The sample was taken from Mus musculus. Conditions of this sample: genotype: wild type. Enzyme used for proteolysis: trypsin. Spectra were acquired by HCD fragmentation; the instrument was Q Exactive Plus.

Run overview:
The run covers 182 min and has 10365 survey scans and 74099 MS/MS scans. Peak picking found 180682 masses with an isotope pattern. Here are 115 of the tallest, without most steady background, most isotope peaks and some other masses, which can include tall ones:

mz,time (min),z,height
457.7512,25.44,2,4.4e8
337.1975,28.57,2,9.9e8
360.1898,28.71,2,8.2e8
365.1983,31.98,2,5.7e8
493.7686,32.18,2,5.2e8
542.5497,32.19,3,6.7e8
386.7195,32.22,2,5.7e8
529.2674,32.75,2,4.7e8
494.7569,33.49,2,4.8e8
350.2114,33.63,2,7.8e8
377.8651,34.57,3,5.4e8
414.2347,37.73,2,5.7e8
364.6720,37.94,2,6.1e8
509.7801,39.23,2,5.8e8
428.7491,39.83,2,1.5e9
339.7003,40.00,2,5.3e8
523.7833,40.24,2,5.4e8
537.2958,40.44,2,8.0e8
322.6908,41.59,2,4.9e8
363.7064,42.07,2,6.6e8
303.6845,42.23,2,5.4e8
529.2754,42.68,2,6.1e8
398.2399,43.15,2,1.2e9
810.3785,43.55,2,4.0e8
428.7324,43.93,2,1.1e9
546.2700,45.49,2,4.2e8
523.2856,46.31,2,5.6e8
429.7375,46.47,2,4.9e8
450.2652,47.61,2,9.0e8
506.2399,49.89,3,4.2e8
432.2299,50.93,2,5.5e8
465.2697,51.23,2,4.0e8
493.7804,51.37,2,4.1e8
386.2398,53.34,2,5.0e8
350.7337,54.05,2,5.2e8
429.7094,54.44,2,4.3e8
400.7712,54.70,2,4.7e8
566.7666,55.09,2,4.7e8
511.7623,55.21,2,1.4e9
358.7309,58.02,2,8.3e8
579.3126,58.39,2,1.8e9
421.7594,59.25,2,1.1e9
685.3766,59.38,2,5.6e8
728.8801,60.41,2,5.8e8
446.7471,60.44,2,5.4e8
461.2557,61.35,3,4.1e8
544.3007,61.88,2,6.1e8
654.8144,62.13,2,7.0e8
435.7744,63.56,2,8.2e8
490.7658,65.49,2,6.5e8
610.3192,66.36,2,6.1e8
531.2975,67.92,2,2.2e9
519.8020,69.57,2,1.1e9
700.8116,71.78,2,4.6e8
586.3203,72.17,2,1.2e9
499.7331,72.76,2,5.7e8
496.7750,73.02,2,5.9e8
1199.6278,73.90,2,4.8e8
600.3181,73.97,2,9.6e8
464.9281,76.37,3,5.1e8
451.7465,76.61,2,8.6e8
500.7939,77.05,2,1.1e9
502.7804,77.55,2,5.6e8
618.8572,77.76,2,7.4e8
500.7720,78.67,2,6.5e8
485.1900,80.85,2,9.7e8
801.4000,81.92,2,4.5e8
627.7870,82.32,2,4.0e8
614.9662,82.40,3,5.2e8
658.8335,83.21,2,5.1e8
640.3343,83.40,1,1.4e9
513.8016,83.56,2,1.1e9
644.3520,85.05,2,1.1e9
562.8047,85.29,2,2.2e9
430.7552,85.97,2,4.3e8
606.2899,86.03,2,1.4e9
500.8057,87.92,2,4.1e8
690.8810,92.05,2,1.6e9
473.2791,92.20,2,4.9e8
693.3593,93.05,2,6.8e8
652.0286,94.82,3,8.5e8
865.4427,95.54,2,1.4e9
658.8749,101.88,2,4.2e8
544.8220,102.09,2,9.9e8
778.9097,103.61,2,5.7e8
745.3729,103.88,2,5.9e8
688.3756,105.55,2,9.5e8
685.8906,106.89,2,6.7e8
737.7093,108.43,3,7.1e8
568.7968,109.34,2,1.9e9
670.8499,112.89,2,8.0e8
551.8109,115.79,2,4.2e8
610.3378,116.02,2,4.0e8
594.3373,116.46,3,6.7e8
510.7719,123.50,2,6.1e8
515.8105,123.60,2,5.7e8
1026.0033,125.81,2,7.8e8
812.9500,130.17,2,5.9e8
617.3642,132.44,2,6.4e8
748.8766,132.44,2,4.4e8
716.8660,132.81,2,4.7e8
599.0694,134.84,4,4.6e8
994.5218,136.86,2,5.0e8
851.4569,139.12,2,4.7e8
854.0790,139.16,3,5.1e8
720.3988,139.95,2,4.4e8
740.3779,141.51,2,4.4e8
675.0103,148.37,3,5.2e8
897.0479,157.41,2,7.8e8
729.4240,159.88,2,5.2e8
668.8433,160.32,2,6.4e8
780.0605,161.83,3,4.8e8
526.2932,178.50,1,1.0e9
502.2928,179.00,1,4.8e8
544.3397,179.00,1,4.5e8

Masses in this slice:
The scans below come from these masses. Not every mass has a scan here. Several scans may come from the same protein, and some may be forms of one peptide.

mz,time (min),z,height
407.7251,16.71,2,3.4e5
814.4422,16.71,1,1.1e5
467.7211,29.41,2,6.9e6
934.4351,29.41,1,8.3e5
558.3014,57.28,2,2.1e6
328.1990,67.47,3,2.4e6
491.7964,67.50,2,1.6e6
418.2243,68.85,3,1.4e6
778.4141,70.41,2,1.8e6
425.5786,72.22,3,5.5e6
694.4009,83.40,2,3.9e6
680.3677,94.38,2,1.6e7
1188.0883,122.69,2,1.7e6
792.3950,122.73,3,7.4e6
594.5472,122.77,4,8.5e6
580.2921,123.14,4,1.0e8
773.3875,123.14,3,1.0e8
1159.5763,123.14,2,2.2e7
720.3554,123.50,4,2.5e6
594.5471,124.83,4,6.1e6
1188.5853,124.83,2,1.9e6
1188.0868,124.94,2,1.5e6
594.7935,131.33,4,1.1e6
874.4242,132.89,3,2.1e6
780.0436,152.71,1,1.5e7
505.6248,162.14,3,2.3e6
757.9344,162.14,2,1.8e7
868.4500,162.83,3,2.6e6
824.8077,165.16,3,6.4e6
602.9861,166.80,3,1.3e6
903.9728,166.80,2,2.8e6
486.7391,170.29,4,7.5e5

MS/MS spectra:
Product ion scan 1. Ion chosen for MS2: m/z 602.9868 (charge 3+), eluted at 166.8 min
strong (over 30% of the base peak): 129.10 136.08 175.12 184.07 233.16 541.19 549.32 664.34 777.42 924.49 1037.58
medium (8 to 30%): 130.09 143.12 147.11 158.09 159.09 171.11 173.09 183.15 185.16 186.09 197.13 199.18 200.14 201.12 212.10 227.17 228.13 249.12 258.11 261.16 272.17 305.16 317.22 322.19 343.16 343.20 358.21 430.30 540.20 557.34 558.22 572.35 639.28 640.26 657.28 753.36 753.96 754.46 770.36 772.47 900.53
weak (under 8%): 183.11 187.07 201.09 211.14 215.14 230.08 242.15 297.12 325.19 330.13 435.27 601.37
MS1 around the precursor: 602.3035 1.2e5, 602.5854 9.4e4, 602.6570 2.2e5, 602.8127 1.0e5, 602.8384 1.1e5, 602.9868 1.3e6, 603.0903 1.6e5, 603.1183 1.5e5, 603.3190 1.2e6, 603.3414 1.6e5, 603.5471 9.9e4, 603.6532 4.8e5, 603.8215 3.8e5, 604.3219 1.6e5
Best candidate: QEGQDVLLFIDNIFR
ID confidence: very strong, 99%
Fragment assignments:
y1-NH3+	158.09
y1+	175.12
int GQ	186.09
int EG	187.07
int LL-CO	199.18
int NI-CO	200.14
int LL	227.17
int NI	228.13
int DN	230.08
int LF-CO	233.16
b2+	258.11
int LF	261.16
b3-H2O+	297.12
y2-NH3+	305.16
y2+	322.19
int QDV	343.16
y3+	435.27
b5-H2O+	540.20
b5-NH3+	541.19
y4+	549.32
b5+	558.22
b6-H2O+	639.28
b6-NH3+	640.26
b6+	657.28
y5+	664.34
b7+	770.36
y6+	777.42
y7+	924.49
y8+	1037.58

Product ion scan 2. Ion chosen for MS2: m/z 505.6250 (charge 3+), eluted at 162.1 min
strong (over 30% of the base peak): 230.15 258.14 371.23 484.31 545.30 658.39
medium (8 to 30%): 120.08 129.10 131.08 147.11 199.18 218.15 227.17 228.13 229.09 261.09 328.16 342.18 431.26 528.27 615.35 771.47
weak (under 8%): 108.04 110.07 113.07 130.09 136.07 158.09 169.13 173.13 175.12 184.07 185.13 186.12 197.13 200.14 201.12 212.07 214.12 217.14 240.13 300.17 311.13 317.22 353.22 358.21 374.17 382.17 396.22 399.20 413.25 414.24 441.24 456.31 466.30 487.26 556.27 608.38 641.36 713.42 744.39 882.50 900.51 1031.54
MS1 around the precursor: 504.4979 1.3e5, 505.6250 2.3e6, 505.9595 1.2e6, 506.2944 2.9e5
Best candidate: [Carbamidomethyl]-TVLIMELINNVAK
ID confidence: moderate, 70%
Other contenders: none of these (very weak, 30%)
Fragment assignments:
y1-H2O+	129.10
y1-NH3+	130.09
a1+	131.08
y1+	147.11
int NV-CO	186.12
int LI-CO	199.18
y2-H2O+	200.14
y2-NH3+	201.12
int NV	214.12
y2+	218.15
int LI	227.17
int IN	228.13
int NN	229.09
a2+	230.15
b2-H2O+	240.13
b2+	258.14
int ME	261.09
y3+	317.22
int NNV	328.16
int INN	342.18
b3-H2O+	353.22
int LIM	358.21
b3+	371.23
int IME	374.17
int NNVA	399.20
y4-NH3+	414.24
y4+	431.26
int INNV	441.24
a4+	456.31
b4-H2O+	466.30
b4+	484.31
int LIME	487.26
y5-NH3+	528.27
y5+	545.30
b5+	615.35
y6-NH3+	641.36
y6+	658.39
b6+	744.39
y7+	771.47
y8-H2O+	882.50
y8+	900.51

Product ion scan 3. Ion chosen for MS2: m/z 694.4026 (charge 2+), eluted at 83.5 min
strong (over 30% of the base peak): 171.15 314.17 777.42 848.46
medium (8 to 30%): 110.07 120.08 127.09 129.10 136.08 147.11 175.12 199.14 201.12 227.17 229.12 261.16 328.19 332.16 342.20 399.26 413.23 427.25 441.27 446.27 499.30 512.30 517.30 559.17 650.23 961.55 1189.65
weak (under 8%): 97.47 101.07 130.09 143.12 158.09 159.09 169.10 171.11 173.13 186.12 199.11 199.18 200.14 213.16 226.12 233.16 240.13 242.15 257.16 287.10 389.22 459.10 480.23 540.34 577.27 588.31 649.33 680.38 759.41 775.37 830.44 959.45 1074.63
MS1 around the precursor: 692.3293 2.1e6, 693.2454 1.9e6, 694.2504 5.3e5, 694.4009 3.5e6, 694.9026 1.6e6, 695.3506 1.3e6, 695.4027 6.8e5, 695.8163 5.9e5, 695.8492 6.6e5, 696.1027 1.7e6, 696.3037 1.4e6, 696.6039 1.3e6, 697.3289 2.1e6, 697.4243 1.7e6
Best candidate: VVDLLAPYAK[Carbamidomethyl]GGK
ID confidence: moderate, 75%
Other contenders: none of these (very weak, 25%)
Fragment assignments:
y1-H2O+	129.10
y1-NH3+	130.09
imm Y	136.08
y1+	147.11
int AP	169.10
a2+	171.15
y2-H2O+	186.12
b2+	199.14
int LL-CO	199.18
int DL-CO	201.12
int LL	227.17
int DL	229.12
int AK[Carbamidomethyl]	257.16
y3+	261.16
b3+	314.17
int VDL	328.19
int APY	332.16
int DLL	342.20
y7++	389.22
b4+	427.25
int VDLL	441.27
y4+	446.27
b5+	540.34
y6+	680.38
y7+	777.42
y8+	848.46
y9+	961.55
y10+	1074.63
y11+	1189.65

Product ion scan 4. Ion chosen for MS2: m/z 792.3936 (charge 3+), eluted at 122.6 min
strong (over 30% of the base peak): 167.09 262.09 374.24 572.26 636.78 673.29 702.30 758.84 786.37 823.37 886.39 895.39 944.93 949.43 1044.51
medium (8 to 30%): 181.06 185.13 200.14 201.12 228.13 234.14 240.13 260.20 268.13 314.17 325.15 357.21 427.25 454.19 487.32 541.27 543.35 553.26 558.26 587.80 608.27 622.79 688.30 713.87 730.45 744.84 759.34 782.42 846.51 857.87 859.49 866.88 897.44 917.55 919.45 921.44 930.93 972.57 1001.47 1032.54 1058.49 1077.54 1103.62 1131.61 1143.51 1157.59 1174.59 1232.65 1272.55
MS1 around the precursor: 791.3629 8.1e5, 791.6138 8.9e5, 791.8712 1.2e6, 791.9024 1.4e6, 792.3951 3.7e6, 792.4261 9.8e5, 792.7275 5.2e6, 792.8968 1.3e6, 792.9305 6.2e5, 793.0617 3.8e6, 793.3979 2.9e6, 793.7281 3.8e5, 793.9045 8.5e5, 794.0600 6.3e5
Best candidate: TREGNDLYH[Carbamidomethyl]EMIESGVINLK
ID confidence: strong, 90%
Fragment assignments:
int IN-CO	200.14
int IN	228.13
y2+	260.20
y3-NH3+	357.21
y3+	374.24
y4+	487.32
b5+	558.26
b9++	572.26
b10++	636.78
b6+	673.29
b11++	702.30
y12++	713.87
y7+	730.45
b12++	758.84
b7+	786.37
b13++	823.37
b14-H2O++	857.87
y8+	859.49
b14++	866.88
b15-H2O++	886.39
b15++	895.39
a8+	921.44
b16++	944.93
b8+	949.43
y9+	972.57
b17++	1001.47
b18++	1058.49
y10+	1103.62
b9+	1143.51
y11+	1232.65
b10+	1272.55

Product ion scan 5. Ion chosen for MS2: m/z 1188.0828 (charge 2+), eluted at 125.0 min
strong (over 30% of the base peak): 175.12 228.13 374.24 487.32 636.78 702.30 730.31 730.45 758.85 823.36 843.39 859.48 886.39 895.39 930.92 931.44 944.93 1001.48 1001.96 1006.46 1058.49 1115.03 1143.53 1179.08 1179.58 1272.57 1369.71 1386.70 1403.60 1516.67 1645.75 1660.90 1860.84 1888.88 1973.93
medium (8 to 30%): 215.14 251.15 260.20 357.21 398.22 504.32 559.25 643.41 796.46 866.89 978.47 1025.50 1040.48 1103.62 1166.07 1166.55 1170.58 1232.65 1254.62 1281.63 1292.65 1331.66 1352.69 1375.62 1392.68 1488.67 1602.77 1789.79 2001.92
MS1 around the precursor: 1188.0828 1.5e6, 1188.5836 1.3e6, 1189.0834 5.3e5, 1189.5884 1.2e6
Best candidate: [Carbamidomethyl]-TREGNDLYHEMIESGVINLK
ID confidence: very weak, 35%
Other contenders: TRE[Carbamidomethyl]GNDLYHEMIESGVINLK (very weak, 10%); TREGND[Carbamidomethyl]LYHEMIESGVINLK (very weak, 10%); none of these (weak, 45%)
Fragment assignments, assuming the first:
int IN	228.13
y2+	260.20
y3-NH3+	357.21
y3+	374.24
y4+	487.32
b10++	636.78
y6+	643.41
b11++	702.30
b6+	730.31
y7+	730.45
b12++	758.85
b13++	823.36
b7+	843.39
y8+	859.48
b14++	866.89
b15-H2O++	886.39
b15++	895.39
b16++	944.93
a8+	978.47
b17++	1001.48
b8+	1006.46
b18++	1058.49
y10+	1103.62
b19++	1115.03
b9+	1143.53
p-H2O++	1179.08
p-NH3++	1179.58
y11+	1232.65
b10+	1272.57
y12-NH3+	1352.69
y12+	1369.71
b11+	1403.60
b12+	1516.67
b13+	1645.75
b15+	1789.79
b16+	1888.88
a17+	1973.93
b17+	2001.92

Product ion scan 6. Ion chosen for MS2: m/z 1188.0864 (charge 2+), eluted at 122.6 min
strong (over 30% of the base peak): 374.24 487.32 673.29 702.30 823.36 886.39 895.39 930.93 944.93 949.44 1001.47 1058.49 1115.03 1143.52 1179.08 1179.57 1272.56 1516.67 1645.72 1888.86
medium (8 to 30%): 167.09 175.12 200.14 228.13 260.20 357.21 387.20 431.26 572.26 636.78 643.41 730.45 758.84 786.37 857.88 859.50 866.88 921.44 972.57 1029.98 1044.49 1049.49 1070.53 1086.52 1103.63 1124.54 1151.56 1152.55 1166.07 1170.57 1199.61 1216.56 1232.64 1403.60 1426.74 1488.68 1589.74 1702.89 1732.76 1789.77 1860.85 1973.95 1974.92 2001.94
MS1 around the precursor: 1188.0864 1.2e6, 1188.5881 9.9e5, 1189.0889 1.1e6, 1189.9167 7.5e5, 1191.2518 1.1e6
Same neutral mass as scan 4, at another charge and at about the same time. The peaks in common include that scan's b17++, b18++, y2+, y3+, y4+, y7+, y9+ and y11+.
Best candidate: TREGNDLYH[Carbamidomethyl]EMIESGVINLK
ID confidence: strong, 90%
Fragment assignments:
int IN-CO	200.14
int IN	228.13
y2+	260.20
y3-NH3+	357.21
y3+	374.24
b3+	387.20
y4+	487.32
b10++	636.78
y6+	643.41
b6+	673.29
b11++	702.30
y7+	730.45
b12++	758.84
b7+	786.37
b13++	823.36
b14-H2O++	857.88
b14++	866.88
b15-H2O++	886.39
b15++	895.39
a8+	921.44
b16++	944.93
b8+	949.44
y9+	972.57
b17++	1001.47
b18-H2O++	1049.49
b18++	1058.49
b19++	1115.03
b9+	1143.52
p-H2O++	1179.08
p-NH3++	1179.57
y11+	1232.64
b10+	1272.56
b11+	1403.60
y12+	1426.74
a12+	1488.68
b12+	1516.67
b13+	1645.72
y14+	1702.89
b14+	1732.76
b15+	1789.77
a16+	1860.85
b16+	1888.86
b17+	2001.94

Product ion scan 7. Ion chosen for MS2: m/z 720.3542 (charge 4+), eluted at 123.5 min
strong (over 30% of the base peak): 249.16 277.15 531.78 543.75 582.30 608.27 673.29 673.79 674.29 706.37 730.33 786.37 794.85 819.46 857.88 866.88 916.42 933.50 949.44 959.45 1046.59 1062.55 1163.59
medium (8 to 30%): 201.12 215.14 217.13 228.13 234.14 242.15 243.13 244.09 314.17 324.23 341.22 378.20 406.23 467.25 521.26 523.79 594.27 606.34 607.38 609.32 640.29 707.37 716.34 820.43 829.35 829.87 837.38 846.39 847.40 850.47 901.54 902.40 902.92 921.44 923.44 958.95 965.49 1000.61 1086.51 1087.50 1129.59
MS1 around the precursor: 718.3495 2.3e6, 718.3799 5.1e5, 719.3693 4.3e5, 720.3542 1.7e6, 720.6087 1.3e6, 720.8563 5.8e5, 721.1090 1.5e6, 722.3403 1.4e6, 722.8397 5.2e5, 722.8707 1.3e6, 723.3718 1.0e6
Relative to scan 4, this peptide measures about 503.23 Da heavier. Recurring here: that scan's b6+, b7+ and b8+. Shifted by that mass, divided by the ion's charge: scan 4's y12++ to 965.49 (y17++ here).
Best candidate: TREGNDLYHEMIESGVINLK[Carboxymethyl]DATSK
ID confidence: moderate, 75%
Other contenders: none of these (very weak, 25%)
Fragment assignments:
y2+	234.14
int INL	341.22
y4+	406.23
y5+	521.26
b9++	543.75
b10++	608.27
b6+	673.29
b11++	673.79
b11++ M+1	674.29
b12++	730.33
b7+	786.37
b13++	794.85
b15-H2O++	857.88
b15++	866.88
b16++	916.42
a8+	921.44
b8+	949.44
y17++	965.49

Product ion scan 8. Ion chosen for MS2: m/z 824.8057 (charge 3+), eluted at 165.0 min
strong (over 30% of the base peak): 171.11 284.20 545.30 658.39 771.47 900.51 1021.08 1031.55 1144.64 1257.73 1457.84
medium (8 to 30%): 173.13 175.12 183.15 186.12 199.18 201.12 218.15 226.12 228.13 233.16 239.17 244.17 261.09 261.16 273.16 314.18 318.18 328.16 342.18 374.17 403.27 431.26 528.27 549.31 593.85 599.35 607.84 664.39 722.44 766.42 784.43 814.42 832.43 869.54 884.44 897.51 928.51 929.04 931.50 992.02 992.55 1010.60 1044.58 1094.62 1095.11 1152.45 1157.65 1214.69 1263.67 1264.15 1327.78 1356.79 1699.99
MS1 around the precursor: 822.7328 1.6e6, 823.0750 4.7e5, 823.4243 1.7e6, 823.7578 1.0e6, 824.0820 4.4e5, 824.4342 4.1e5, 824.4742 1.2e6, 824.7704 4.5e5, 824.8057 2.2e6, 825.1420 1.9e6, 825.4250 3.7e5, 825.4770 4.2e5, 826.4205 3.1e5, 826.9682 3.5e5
Best candidate: IGLFGGAGVGK[Carboxymethyl]TVLIMELINNVAK
ID confidence: moderate, 70%
Other contenders: none of these (very weak, 30%)
Fragment assignments:
b2+	171.11
y2-NH3+	201.12
y2+	218.15
int IN	228.13
int LF-CO	233.16
int ME	261.09
int LF	261.16
y5++	273.16
b3+	284.20
int GLF	318.18
int NNV	328.16
int INN	342.18
int IME	374.17
a4+	403.27
b4+	431.26
y5-NH3+	528.27
b6+	545.30
y6+	658.39
y7+	771.47
y8+	900.51
y17++	929.04
y9+	1031.55
y21++	1095.11
y10+	1144.64
y11+	1257.73
y12+	1356.79
y13+	1457.84

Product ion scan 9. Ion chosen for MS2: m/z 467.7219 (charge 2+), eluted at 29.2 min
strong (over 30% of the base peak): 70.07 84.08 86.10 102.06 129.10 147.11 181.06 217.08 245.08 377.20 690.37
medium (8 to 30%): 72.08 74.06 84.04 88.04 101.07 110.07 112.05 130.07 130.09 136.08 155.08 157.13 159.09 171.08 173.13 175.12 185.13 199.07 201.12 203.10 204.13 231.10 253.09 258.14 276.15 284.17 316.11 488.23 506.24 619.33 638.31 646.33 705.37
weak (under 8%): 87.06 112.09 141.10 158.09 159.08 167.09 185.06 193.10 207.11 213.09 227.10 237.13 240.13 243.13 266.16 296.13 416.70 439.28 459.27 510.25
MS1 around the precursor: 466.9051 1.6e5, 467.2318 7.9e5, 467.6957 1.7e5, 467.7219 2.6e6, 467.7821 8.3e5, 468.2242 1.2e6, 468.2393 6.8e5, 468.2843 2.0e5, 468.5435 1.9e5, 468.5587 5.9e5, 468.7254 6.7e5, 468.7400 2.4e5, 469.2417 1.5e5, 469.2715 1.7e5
Best candidate: DEALETEK
ID confidence: very strong, 99%
Fragment assignments:
imm T	74.06
imm E-H2O	84.04
imm K-NH3	84.08
imm L/I	86.10
a1+	88.04
imm E	102.06
y1-H2O+	129.10
y1-NH3+	130.09
y1+	147.11
int AL-CO	157.13
int AL	185.13
int ET-CO	203.10
int ET-H2O	213.09
a2+	217.08
int ET	231.10
int LE	243.13
b2+	245.08
y2-H2O+	258.14
y2+	276.15
b3+	316.11
y3+	377.20
y4-H2O+	488.23
y4+	506.24
y5+	619.33
y6+	690.37

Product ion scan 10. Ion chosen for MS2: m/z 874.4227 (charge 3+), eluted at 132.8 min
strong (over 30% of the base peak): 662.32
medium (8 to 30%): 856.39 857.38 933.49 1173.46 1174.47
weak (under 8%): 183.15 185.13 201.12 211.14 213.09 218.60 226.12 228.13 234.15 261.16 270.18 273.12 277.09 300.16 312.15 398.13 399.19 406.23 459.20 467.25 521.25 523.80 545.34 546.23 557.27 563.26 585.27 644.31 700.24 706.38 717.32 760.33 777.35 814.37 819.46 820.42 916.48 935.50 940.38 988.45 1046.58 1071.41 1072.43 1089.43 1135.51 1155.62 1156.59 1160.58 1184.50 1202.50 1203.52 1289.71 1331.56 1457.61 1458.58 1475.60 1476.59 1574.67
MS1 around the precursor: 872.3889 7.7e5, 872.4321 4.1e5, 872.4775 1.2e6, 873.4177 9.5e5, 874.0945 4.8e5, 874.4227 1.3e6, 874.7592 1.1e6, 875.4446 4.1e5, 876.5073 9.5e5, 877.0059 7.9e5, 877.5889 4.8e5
Best candidate: EGNDLYHEMIESGVINLK[Carboxymethyl]DATSK
ID confidence: very weak, 35%
Other contenders: none of these (moderate, 65%)
Fragment assignments:
y2+	234.15
a3+	273.12
b4-H2O+	398.13
y4+	406.23
y5+	521.25
y7+	820.42
y8-H2O+	916.48
b8-H2O+	940.38
b9-H2O+	1071.41
b9+	1089.43
b20-NH3++	1135.51
b10-H2O+	1184.50
b10+	1202.50
b11+	1331.56
b13-H2O+	1457.61
b13-NH3+	1458.58
b13+	1475.60
b14+	1574.67

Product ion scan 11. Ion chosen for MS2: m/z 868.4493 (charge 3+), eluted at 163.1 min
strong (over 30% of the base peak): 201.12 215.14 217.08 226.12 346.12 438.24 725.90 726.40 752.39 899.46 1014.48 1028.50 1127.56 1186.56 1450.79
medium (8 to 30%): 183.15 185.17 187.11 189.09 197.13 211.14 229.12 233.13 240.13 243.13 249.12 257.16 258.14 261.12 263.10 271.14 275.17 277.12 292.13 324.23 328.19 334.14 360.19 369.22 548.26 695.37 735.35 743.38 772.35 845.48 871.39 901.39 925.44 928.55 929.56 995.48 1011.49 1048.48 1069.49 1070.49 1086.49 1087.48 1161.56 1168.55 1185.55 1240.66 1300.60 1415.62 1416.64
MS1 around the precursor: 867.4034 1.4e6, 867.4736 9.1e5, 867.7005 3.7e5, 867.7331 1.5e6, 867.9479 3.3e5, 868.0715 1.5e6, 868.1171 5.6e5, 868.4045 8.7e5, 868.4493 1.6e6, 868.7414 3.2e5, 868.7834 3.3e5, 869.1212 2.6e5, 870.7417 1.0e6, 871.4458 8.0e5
Best candidate: ATAFN[Deamidated]LSVEFAPIILLESHC[Carbamidomethyl]AAAR isolated at M+1
ID confidence: strong, 85%
Other contenders: ATAFNLSVEFAPIILLESHC[Carbamidomethyl]AAAR isolated at M+2 (very weak, 5%)
Fragment assignments, assuming the first:
b3-H2O+	226.12
int PII	324.23
int AFN[Deamidated]	334.14
y5+	548.26
y13++	725.90
y13++ M+1	726.40
y14-H2O++	752.39
y7+	772.35
y16++	899.46
y8+	901.39
y9+	1014.48
y10+	1127.56
y11+	1240.66
y13+	1450.79

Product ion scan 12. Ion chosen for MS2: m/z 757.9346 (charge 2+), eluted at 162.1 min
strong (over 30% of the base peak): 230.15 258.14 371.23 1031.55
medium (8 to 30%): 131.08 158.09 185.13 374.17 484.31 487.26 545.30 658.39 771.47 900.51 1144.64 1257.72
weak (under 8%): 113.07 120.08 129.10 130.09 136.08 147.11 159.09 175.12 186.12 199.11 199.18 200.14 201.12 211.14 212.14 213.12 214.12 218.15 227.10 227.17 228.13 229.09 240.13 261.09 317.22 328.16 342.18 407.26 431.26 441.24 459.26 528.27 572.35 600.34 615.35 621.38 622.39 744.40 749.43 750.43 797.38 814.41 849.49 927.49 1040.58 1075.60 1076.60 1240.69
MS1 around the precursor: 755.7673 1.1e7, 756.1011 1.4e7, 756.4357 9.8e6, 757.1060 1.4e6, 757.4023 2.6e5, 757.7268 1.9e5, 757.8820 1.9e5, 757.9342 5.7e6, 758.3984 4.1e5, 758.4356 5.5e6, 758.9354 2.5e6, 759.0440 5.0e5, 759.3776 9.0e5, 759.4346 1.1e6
Best candidate: [Carbamidomethyl]-TVLIMELINNVAK
ID confidence: moderate, 70%
Other contenders: none of these (very weak, 30%)
Fragment assignments:
y1-H2O+	129.10
y1-NH3+	130.09
a1+	131.08
y1+	147.11
int NV-CO	186.12
int LI-CO	199.18
y2-H2O+	200.14
y2-NH3+	201.12
int NV	214.12
y2+	218.15
int LI	227.17
int IN	228.13
int NN	229.09
a2+	230.15
b2-H2O+	240.13
b2+	258.14
int ME	261.09
y3+	317.22
int NNV	328.16
int INN	342.18
b3+	371.23
int IME	374.17
y4+	431.26
int INNV	441.24
b4+	484.31
int LIME	487.26
y5-NH3+	528.27
y5+	545.30
b5+	615.35
y6+	658.39
b6+	744.40
y7+	771.47
y8+	900.51
y9+	1031.55
y10+	1144.64
y11-NH3+	1240.69
y11+	1257.72

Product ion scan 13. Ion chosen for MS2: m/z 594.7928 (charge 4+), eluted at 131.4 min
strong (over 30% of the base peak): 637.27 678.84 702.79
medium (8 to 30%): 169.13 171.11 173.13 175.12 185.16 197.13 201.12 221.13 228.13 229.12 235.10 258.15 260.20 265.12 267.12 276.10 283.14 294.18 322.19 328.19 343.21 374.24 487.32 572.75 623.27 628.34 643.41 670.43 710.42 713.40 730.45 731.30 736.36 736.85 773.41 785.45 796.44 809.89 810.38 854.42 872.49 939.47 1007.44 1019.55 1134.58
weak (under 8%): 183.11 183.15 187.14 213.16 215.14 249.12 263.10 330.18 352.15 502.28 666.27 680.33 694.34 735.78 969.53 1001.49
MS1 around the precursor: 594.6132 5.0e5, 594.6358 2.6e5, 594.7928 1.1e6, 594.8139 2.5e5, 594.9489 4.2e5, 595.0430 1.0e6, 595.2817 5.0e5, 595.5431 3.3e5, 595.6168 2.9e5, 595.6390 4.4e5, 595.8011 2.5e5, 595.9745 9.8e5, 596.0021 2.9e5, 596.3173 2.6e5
Best candidate: [Acetyl]-TREGNDLYHEM[Oxidation]IESGVINLK
ID confidence: very weak, 30%
Other contenders: [Acetyl]-TREGNDLYH[Oxidation]EMIESGVINLK (very weak, 5%); none of these (moderate, 65%)
Fragment assignments, assuming the first:
b4-NH3++	235.10
y2+	260.20
b2-NH3+	283.14
y3+	374.24
y4+	487.32
y6+	643.41
b11++	702.79
y7+	730.45
b7-H2O+	810.38

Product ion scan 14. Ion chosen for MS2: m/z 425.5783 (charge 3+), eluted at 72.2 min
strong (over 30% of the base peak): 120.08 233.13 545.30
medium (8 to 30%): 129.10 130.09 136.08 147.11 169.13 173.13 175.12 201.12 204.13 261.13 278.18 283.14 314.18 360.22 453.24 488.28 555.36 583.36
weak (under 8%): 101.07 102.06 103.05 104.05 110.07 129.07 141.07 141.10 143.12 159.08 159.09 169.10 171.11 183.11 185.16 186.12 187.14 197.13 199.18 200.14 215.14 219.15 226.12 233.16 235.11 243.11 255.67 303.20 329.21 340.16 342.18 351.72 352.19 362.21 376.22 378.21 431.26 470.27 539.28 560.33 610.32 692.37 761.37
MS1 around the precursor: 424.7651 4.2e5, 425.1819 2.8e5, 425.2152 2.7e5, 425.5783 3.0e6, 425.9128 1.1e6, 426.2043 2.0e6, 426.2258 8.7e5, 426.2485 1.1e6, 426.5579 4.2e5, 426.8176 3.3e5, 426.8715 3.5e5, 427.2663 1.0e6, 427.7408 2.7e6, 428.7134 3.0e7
Best candidate: [Carbamidomethyl]-GGKIGLFGGAGVGK
ID confidence: weak, 60%
Other contenders: GGK[Carbamidomethyl]IGLFGGAGVGK (very weak, 10%); none of these (very weak, 30%)
Fragment assignments, assuming the first:
int GA-CO	101.07
imm F	120.08
int GA	129.07
y1-H2O+	129.10
y1-NH3+	130.09
int IG-CO	143.12
y1+	147.11
int IG	171.11
y2-H2O+	186.12
y2+	204.13
int GGAG	243.11
b3-NH3+	283.14
y3+	303.20
y4+	360.22
y5+	431.26
b5-NH3+	453.24
b5+	470.27
y6+	488.28
y7+	545.30
a6+	555.36
b6+	583.36
y8+	692.37

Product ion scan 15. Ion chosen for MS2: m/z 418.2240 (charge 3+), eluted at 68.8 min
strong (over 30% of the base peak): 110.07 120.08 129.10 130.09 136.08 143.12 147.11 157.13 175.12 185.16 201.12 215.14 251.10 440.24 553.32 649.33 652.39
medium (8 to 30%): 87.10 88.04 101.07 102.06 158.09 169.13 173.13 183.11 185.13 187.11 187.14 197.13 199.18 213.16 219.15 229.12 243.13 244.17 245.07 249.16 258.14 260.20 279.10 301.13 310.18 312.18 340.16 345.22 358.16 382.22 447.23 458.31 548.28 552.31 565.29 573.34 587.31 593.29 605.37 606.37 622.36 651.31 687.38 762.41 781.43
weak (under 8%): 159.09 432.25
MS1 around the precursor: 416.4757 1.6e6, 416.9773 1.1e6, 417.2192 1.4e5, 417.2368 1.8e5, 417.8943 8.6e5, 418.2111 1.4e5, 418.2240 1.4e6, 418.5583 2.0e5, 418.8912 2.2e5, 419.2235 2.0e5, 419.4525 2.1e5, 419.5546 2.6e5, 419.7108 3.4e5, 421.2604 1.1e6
Best candidate: LVDYITTHYK
ID confidence: very strong, 99%
Fragment assignments:
imm D	88.04
imm H	110.07
y1-H2O+	129.10
y1-NH3+	130.09
imm Y	136.08
y1+	147.11
a2+	185.16
b2+	213.16
y2+	310.18
int TTH	340.16
y3+	447.23
y4+	548.28
y5+	649.33
b6-H2O+	687.38
y6+	762.41

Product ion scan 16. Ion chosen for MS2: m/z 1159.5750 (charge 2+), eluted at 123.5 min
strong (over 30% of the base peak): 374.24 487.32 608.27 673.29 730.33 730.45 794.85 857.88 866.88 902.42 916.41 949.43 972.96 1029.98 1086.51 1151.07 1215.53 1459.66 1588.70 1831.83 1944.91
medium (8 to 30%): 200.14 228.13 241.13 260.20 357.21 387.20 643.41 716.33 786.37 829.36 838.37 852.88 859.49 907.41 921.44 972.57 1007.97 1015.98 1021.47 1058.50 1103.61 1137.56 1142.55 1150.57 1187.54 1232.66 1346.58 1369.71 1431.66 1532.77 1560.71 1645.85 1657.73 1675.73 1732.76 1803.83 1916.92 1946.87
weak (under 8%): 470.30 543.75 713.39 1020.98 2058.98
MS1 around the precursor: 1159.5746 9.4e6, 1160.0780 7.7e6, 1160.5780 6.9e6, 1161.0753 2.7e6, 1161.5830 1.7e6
Relative to scan 6, the neutral mass is about 57.02 Da lighter. Recurring here: scan 6's b8+, y2+, y3+, y4+, y6+, y7+, y9+ and y11+. Shifted by that mass, divided by the ion's charge: that scan's b10+ to 1215.53, b10++ to 608.27, b11+ to 1346.58, b12+ to 1459.66, b12++ to 730.33.
Best candidate: TREGNDLYHEMIESGVINLK
ID confidence: very strong, 99%
Fragment assignments:
int IN-CO	200.14
int IN	228.13
b2-NH3+	241.13
y2+	260.20
y3-NH3+	357.21
y3+	374.24
b3+	387.20
y4-NH3+	470.30
y4+	487.32
b10++	608.27
y6+	643.41
b6+	673.29
b12++	730.33
y7+	730.45
b7+	786.37
b13++	794.85
b14-H2O++	829.36
b14++	838.37
b15-H2O++	857.88
y8+	859.49
b15++	866.88
b16-H2O++	907.41
b16++	916.41
a8+	921.44
b8+	949.43
y9+	972.57
b17++	972.96
b18-H2O++	1020.98
b18-NH3++	1021.47
b18++	1029.98
y10+	1103.61
p-H2O++	1150.57
p-NH3++	1151.07
a10+	1187.54
b10+	1215.53
y11+	1232.66
b11+	1346.58
y12+	1369.71
a12+	1431.66
b12+	1459.66
y13+	1532.77
a13+	1560.71
b13+	1588.70
y14+	1645.85
b14-H2O+	1657.73
b14+	1675.73
b15+	1732.76
a16+	1803.83
b16+	1831.83
a17+	1916.92
b17+	1944.91

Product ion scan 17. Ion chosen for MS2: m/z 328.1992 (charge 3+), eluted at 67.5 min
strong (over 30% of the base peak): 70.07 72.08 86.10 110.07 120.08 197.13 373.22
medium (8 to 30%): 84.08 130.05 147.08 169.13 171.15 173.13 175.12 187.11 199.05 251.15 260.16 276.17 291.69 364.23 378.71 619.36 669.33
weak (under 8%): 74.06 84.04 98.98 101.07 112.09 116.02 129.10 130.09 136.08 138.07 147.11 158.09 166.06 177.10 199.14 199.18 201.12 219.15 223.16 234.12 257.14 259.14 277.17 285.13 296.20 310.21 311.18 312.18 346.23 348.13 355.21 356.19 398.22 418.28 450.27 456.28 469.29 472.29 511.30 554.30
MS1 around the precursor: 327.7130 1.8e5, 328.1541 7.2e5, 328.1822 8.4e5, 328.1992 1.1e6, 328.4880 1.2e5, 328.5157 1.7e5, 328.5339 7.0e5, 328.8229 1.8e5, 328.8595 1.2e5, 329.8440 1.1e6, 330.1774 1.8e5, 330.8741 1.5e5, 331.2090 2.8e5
Best candidate: LLHFVPTR
ID confidence: very strong, 99%
Fragment assignments:
imm P	70.07
imm V	72.08
imm T	74.06
imm L/I	86.10
imm H	110.07
imm R-NH3	112.09
imm F	120.08
y1-NH3+	158.09
int VP-CO	169.13
y1+	175.12
y3++	187.11
int VP	197.13
a2+	199.18
int LH-CO	223.16
int LH	251.15
int HF-CO	257.14
y2-NH3+	259.14
y2+	276.17
int HF	285.13
b3-H2O+	346.23
y3-H2O+	355.21
y3-NH3+	356.19
b3+	364.23
y3+	373.22
y6++	378.71
int LHF	398.22
y4+	472.29
b4+	511.30
y5+	619.36

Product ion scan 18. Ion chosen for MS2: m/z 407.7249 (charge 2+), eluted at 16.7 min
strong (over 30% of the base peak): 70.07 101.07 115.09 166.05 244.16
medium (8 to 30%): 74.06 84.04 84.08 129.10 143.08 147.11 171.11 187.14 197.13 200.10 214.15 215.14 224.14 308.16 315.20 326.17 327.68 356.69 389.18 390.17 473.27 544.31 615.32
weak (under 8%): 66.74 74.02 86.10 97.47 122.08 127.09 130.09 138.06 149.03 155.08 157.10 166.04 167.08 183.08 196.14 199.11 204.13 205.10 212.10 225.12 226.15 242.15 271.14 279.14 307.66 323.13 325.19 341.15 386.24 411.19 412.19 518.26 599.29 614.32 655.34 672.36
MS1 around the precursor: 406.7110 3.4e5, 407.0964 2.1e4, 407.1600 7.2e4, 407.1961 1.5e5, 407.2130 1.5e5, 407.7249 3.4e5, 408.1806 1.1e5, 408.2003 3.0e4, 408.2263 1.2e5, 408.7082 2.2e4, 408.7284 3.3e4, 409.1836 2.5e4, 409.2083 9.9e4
Best candidate: AAQASAAPK
ID confidence: very strong, 99%
Fragment assignments:
imm P	70.07
imm Q-NH3	84.04
imm K-NH3	84.08
imm Q	101.07
a2+	115.09
y1-H2O+	129.10
y1-NH3+	130.09
b2+	143.08
y1+	147.11
y2-H2O+	226.15
y2+	244.16
b3+	271.14
y3+	315.20
y7-H2O++	327.68
y4+	386.24
b5-H2O+	411.19
b5-NH3+	412.19
y5+	473.27
y6+	544.31
y7-NH3+	655.34
y7+	672.36

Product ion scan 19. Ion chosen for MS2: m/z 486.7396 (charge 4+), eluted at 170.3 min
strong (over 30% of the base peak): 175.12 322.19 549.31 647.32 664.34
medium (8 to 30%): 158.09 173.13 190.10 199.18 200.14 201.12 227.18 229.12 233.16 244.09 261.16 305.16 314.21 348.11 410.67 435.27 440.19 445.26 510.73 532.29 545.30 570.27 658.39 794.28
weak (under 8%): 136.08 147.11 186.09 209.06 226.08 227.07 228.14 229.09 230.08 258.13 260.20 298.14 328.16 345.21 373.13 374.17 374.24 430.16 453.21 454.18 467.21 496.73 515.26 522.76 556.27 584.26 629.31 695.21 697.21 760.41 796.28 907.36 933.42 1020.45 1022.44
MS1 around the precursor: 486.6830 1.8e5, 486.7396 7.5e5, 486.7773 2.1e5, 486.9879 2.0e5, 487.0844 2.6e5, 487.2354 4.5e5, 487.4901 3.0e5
Relative to scan 1, the neutral mass is about 136.99 Da heavier. Recurring here: that scan's y1+, y2+, y3+, y4+ and y5+. Shifted by that mass: that scan's b5+ to 695.21 (b6+ here), b6+ to 794.28 (b7+ here), b7+ to 907.36 (b8+ here).
Best candidate: DQEGQDVLLFIDNIFR plus a sodium ion in place of a proton (+21.982 Da), site not determined
ID confidence: strong, 90%
Fragment assignments:
y1-NH3+	158.09
y1+	175.12
int GQ	186.09
int LL-CO	199.18
int NI-CO	200.14
int ID-CO	201.12
b2-H2O+	226.08
b2-NH3+	227.07
int LL	227.18
int NI	228.14
int ID	229.12
int DN	230.08
int LF-CO	233.16
b2+	244.09
int LF	261.16
y2-NH3+	305.16
y2+	322.19
b3+	373.13
int LLF	374.24
b4+	430.16
y3+	435.27
y4-NH3+	532.29
y4+	549.31
y5-NH3+	647.32
y5+	664.34
b6+	695.21
y6-NH3+	760.41
b7+	794.28
b8+	907.36
b9+	1020.45

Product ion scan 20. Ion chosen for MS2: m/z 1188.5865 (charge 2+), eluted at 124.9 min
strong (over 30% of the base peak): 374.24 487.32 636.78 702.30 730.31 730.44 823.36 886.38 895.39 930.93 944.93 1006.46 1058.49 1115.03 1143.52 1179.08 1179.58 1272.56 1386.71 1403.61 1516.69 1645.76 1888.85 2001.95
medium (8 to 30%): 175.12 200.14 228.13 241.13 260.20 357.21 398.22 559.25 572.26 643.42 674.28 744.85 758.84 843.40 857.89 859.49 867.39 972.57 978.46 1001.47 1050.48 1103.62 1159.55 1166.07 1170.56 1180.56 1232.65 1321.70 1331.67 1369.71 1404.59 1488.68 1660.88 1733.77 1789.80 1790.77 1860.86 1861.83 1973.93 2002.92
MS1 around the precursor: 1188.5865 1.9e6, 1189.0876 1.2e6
Best candidate: none found

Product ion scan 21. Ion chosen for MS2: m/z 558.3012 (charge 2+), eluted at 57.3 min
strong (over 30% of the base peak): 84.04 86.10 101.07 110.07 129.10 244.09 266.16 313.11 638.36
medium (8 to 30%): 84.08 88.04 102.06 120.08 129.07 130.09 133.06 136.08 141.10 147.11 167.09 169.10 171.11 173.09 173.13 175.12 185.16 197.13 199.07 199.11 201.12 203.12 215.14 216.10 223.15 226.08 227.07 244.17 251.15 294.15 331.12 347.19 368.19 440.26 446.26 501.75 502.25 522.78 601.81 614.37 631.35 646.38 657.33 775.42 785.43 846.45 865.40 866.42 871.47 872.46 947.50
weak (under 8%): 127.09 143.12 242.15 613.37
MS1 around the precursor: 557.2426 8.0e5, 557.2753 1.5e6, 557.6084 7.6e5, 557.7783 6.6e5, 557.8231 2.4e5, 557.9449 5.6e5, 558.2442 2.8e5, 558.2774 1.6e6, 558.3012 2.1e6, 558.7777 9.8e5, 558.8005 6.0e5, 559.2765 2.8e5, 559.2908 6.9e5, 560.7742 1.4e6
Best candidate: APTAESLVAEK
ID confidence: very strong, 99%
Fragment assignments:
imm E-H2O	84.04
imm K-NH3	84.08
imm L/I	86.10
imm E	102.06
y1-H2O+	129.10
y1-NH3+	130.09
a2+	141.10
y1+	147.11
b2+	169.10
a3+	242.15
y3+	347.19
y4+	446.26
y10++	522.78
y6+	646.38
y7+	775.42
y8+	846.45
y9+	947.50

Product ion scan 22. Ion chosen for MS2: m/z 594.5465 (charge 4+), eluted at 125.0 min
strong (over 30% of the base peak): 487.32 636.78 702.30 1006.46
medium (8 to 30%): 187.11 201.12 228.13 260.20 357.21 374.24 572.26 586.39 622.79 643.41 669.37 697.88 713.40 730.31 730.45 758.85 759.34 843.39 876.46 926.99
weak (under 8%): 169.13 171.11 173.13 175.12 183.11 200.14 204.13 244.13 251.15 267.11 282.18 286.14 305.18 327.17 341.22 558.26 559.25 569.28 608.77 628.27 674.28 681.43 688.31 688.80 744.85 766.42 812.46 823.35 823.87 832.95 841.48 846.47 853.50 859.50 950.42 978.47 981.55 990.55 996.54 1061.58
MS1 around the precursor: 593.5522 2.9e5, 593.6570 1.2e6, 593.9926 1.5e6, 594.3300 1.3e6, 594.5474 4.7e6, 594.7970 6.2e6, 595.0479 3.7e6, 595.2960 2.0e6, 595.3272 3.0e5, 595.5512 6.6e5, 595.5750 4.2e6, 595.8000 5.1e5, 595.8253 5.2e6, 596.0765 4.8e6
Best candidate: [Carbamidomethyl]-TREGNDLYHEMIESGVINLK
ID confidence: weak, 40%
Other contenders: TREGND[Carbamidomethyl]LYHEMIESGVINLK (very weak, 25%); none of these (very weak, 35%)
Fragment assignments, assuming the first:
int IN-CO	200.14
int IN	228.13
int SGV	244.13
y2+	260.20
int HE	267.11
int INL	341.22
y3-NH3+	357.21
y3+	374.24
y4+	487.32
b9++	572.26
y5+	586.39
b10-NH3++	628.27
b10++	636.78
y6+	643.41
b11++	702.30
b6+	730.31
y7+	730.45
b12++	758.85
b12++ M+1	759.34
y8-H2O+	841.48
b7+	843.39
a8+	978.47
b8+	1006.46

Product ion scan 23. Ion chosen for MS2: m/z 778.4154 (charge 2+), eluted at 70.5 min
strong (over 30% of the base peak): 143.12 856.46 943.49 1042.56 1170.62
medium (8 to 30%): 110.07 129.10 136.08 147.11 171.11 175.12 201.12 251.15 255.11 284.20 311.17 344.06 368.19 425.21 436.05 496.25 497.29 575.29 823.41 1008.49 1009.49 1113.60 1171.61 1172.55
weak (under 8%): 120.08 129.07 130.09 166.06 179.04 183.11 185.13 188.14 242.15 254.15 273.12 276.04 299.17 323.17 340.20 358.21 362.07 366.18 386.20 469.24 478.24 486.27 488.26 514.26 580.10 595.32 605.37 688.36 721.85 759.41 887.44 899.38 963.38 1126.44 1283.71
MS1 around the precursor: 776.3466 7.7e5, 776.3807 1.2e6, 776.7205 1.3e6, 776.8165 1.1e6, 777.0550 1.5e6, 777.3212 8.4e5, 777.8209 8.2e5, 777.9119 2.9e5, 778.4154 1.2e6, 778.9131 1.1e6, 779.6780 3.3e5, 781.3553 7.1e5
Best candidate: AGGSLGAVSPALSGGQAR
ID confidence: very strong, 99%
Fragment assignments:
b2+	129.07
int LG-CO	143.12
int LG	171.11
y1+	175.12
int SL-H2O	183.11
int AL	185.13
int SL	201.12
int LGA	242.15
b4-H2O+	255.11
b4+	273.12
a5+	358.21
b5-H2O+	368.19
b5+	386.20
b6-H2O+	425.21
a7+	486.27
y5+	488.26
b7-H2O+	496.25
b7+	514.26
y6+	575.29
b8-H2O+	595.32
y8+	759.41
y9+	856.46
y10+	943.49
y11+	1042.56
y12+	1113.60
y13+	1170.62
y14+	1283.71

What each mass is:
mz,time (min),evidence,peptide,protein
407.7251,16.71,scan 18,AAQASAAPK,Atp5f1b
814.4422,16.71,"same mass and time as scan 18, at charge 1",AAQASAAPK,Atp5f1b
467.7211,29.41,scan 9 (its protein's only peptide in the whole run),DEALETEK,Actr1b (rests on one peptide)
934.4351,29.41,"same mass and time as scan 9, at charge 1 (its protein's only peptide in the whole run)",DEALETEK,Actr1b (rests on one peptide)
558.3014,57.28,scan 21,APTAESLVAEK,Iqsec3
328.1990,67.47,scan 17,LLHFVPTR,Mag
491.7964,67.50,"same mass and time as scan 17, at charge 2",LLHFVPTR,Mag
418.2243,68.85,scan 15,LVDYITTHYK,Pmpcb
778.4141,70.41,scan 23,AGGSLGAVSPALSGGQAR,Rab12
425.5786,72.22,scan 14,[Carbamidomethyl]-GGKIGLFGGAGVGK (uncertain),"Atp5f1b, if the peptide is right"
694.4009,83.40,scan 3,VVDLLAPYAK[Carbamidomethyl]GGK (uncertain),"Atp5f1b, if the peptide is right"
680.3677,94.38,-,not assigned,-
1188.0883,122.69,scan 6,TREGNDLYH[Carbamidomethyl]EMIESGVINLK,Atp5f1b
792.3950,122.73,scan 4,TREGNDLYH[Carbamidomethyl]EMIESGVINLK,Atp5f1b
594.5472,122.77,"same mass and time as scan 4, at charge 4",TREGNDLYH[Carbamidomethyl]EMIESGVINLK,Atp5f1b
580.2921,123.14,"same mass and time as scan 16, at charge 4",TREGNDLYHEMIESGVINLK,Atp5f1b
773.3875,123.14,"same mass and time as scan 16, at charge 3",TREGNDLYHEMIESGVINLK,Atp5f1b
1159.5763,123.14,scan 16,TREGNDLYHEMIESGVINLK,Atp5f1b
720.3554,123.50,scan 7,TREGNDLYHEMIESGVINLK[Carboxymethyl]DATSK (uncertain),"Atp5f1b, if the peptide is right"
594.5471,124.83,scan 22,[Carbamidomethyl]-TREGNDLYHEMIESGVINLK (only a guess),"Atp5f1b, if the peptide is right"
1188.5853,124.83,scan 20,not assigned,-
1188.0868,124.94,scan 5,[Carbamidomethyl]-TREGNDLYHEMIESGVINLK (only a guess),"Atp5f1b, if the peptide is right"
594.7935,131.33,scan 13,[Acetyl]-TREGNDLYHEM[Oxidation]IESGVINLK (only a guess),"Atp5f1b, if the peptide is right"
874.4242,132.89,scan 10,EGNDLYHEMIESGVINLK[Carboxymethyl]DATSK (only a guess),"Atp5f1b, if the peptide is right"
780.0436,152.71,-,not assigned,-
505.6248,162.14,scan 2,[Carbamidomethyl]-TVLIMELINNVAK (uncertain),"Atp5f1b, if the peptide is right"
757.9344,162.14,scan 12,[Carbamidomethyl]-TVLIMELINNVAK (uncertain),"Atp5f1b, if the peptide is right"
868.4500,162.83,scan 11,ATAFN[Deamidated]LSVEFAPIILLESHC[Carbamidomethyl]AAAR isolated at M+1,Mag
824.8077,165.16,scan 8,IGLFGGAGVGK[Carboxymethyl]TVLIMELINNVAK (uncertain),"Atp5f1b, if the peptide is right"
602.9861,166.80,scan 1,QEGQDVLLFIDNIFR,Atp5f1b
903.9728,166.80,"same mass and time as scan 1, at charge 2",QEGQDVLLFIDNIFR,Atp5f1b
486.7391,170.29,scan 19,"DQEGQDVLLFIDNIFR, carrying a sodium ion in place of a proton (+21.982 Da) at an undetermined site",Atp5f1b

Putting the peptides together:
- Scans 1, 4, 6, 16, 18 and 19: 4 peptides of ATP synthase F(1) complex catalytic subunit beta, mitochondrial (Atp5f1b, P56480). These scans cover residues 47-55, 240-259 and 295-310 of its 529 residues. Scans 2, 3, 5, 7, 8, 10, 12, 13, 14 and 22 may belong here too.
- Scans 11 and 17: 2 peptides of Myelin-associated glycoprotein (Mag, P20917). These scans cover residues 201-208 and 402-425 of its 627 residues.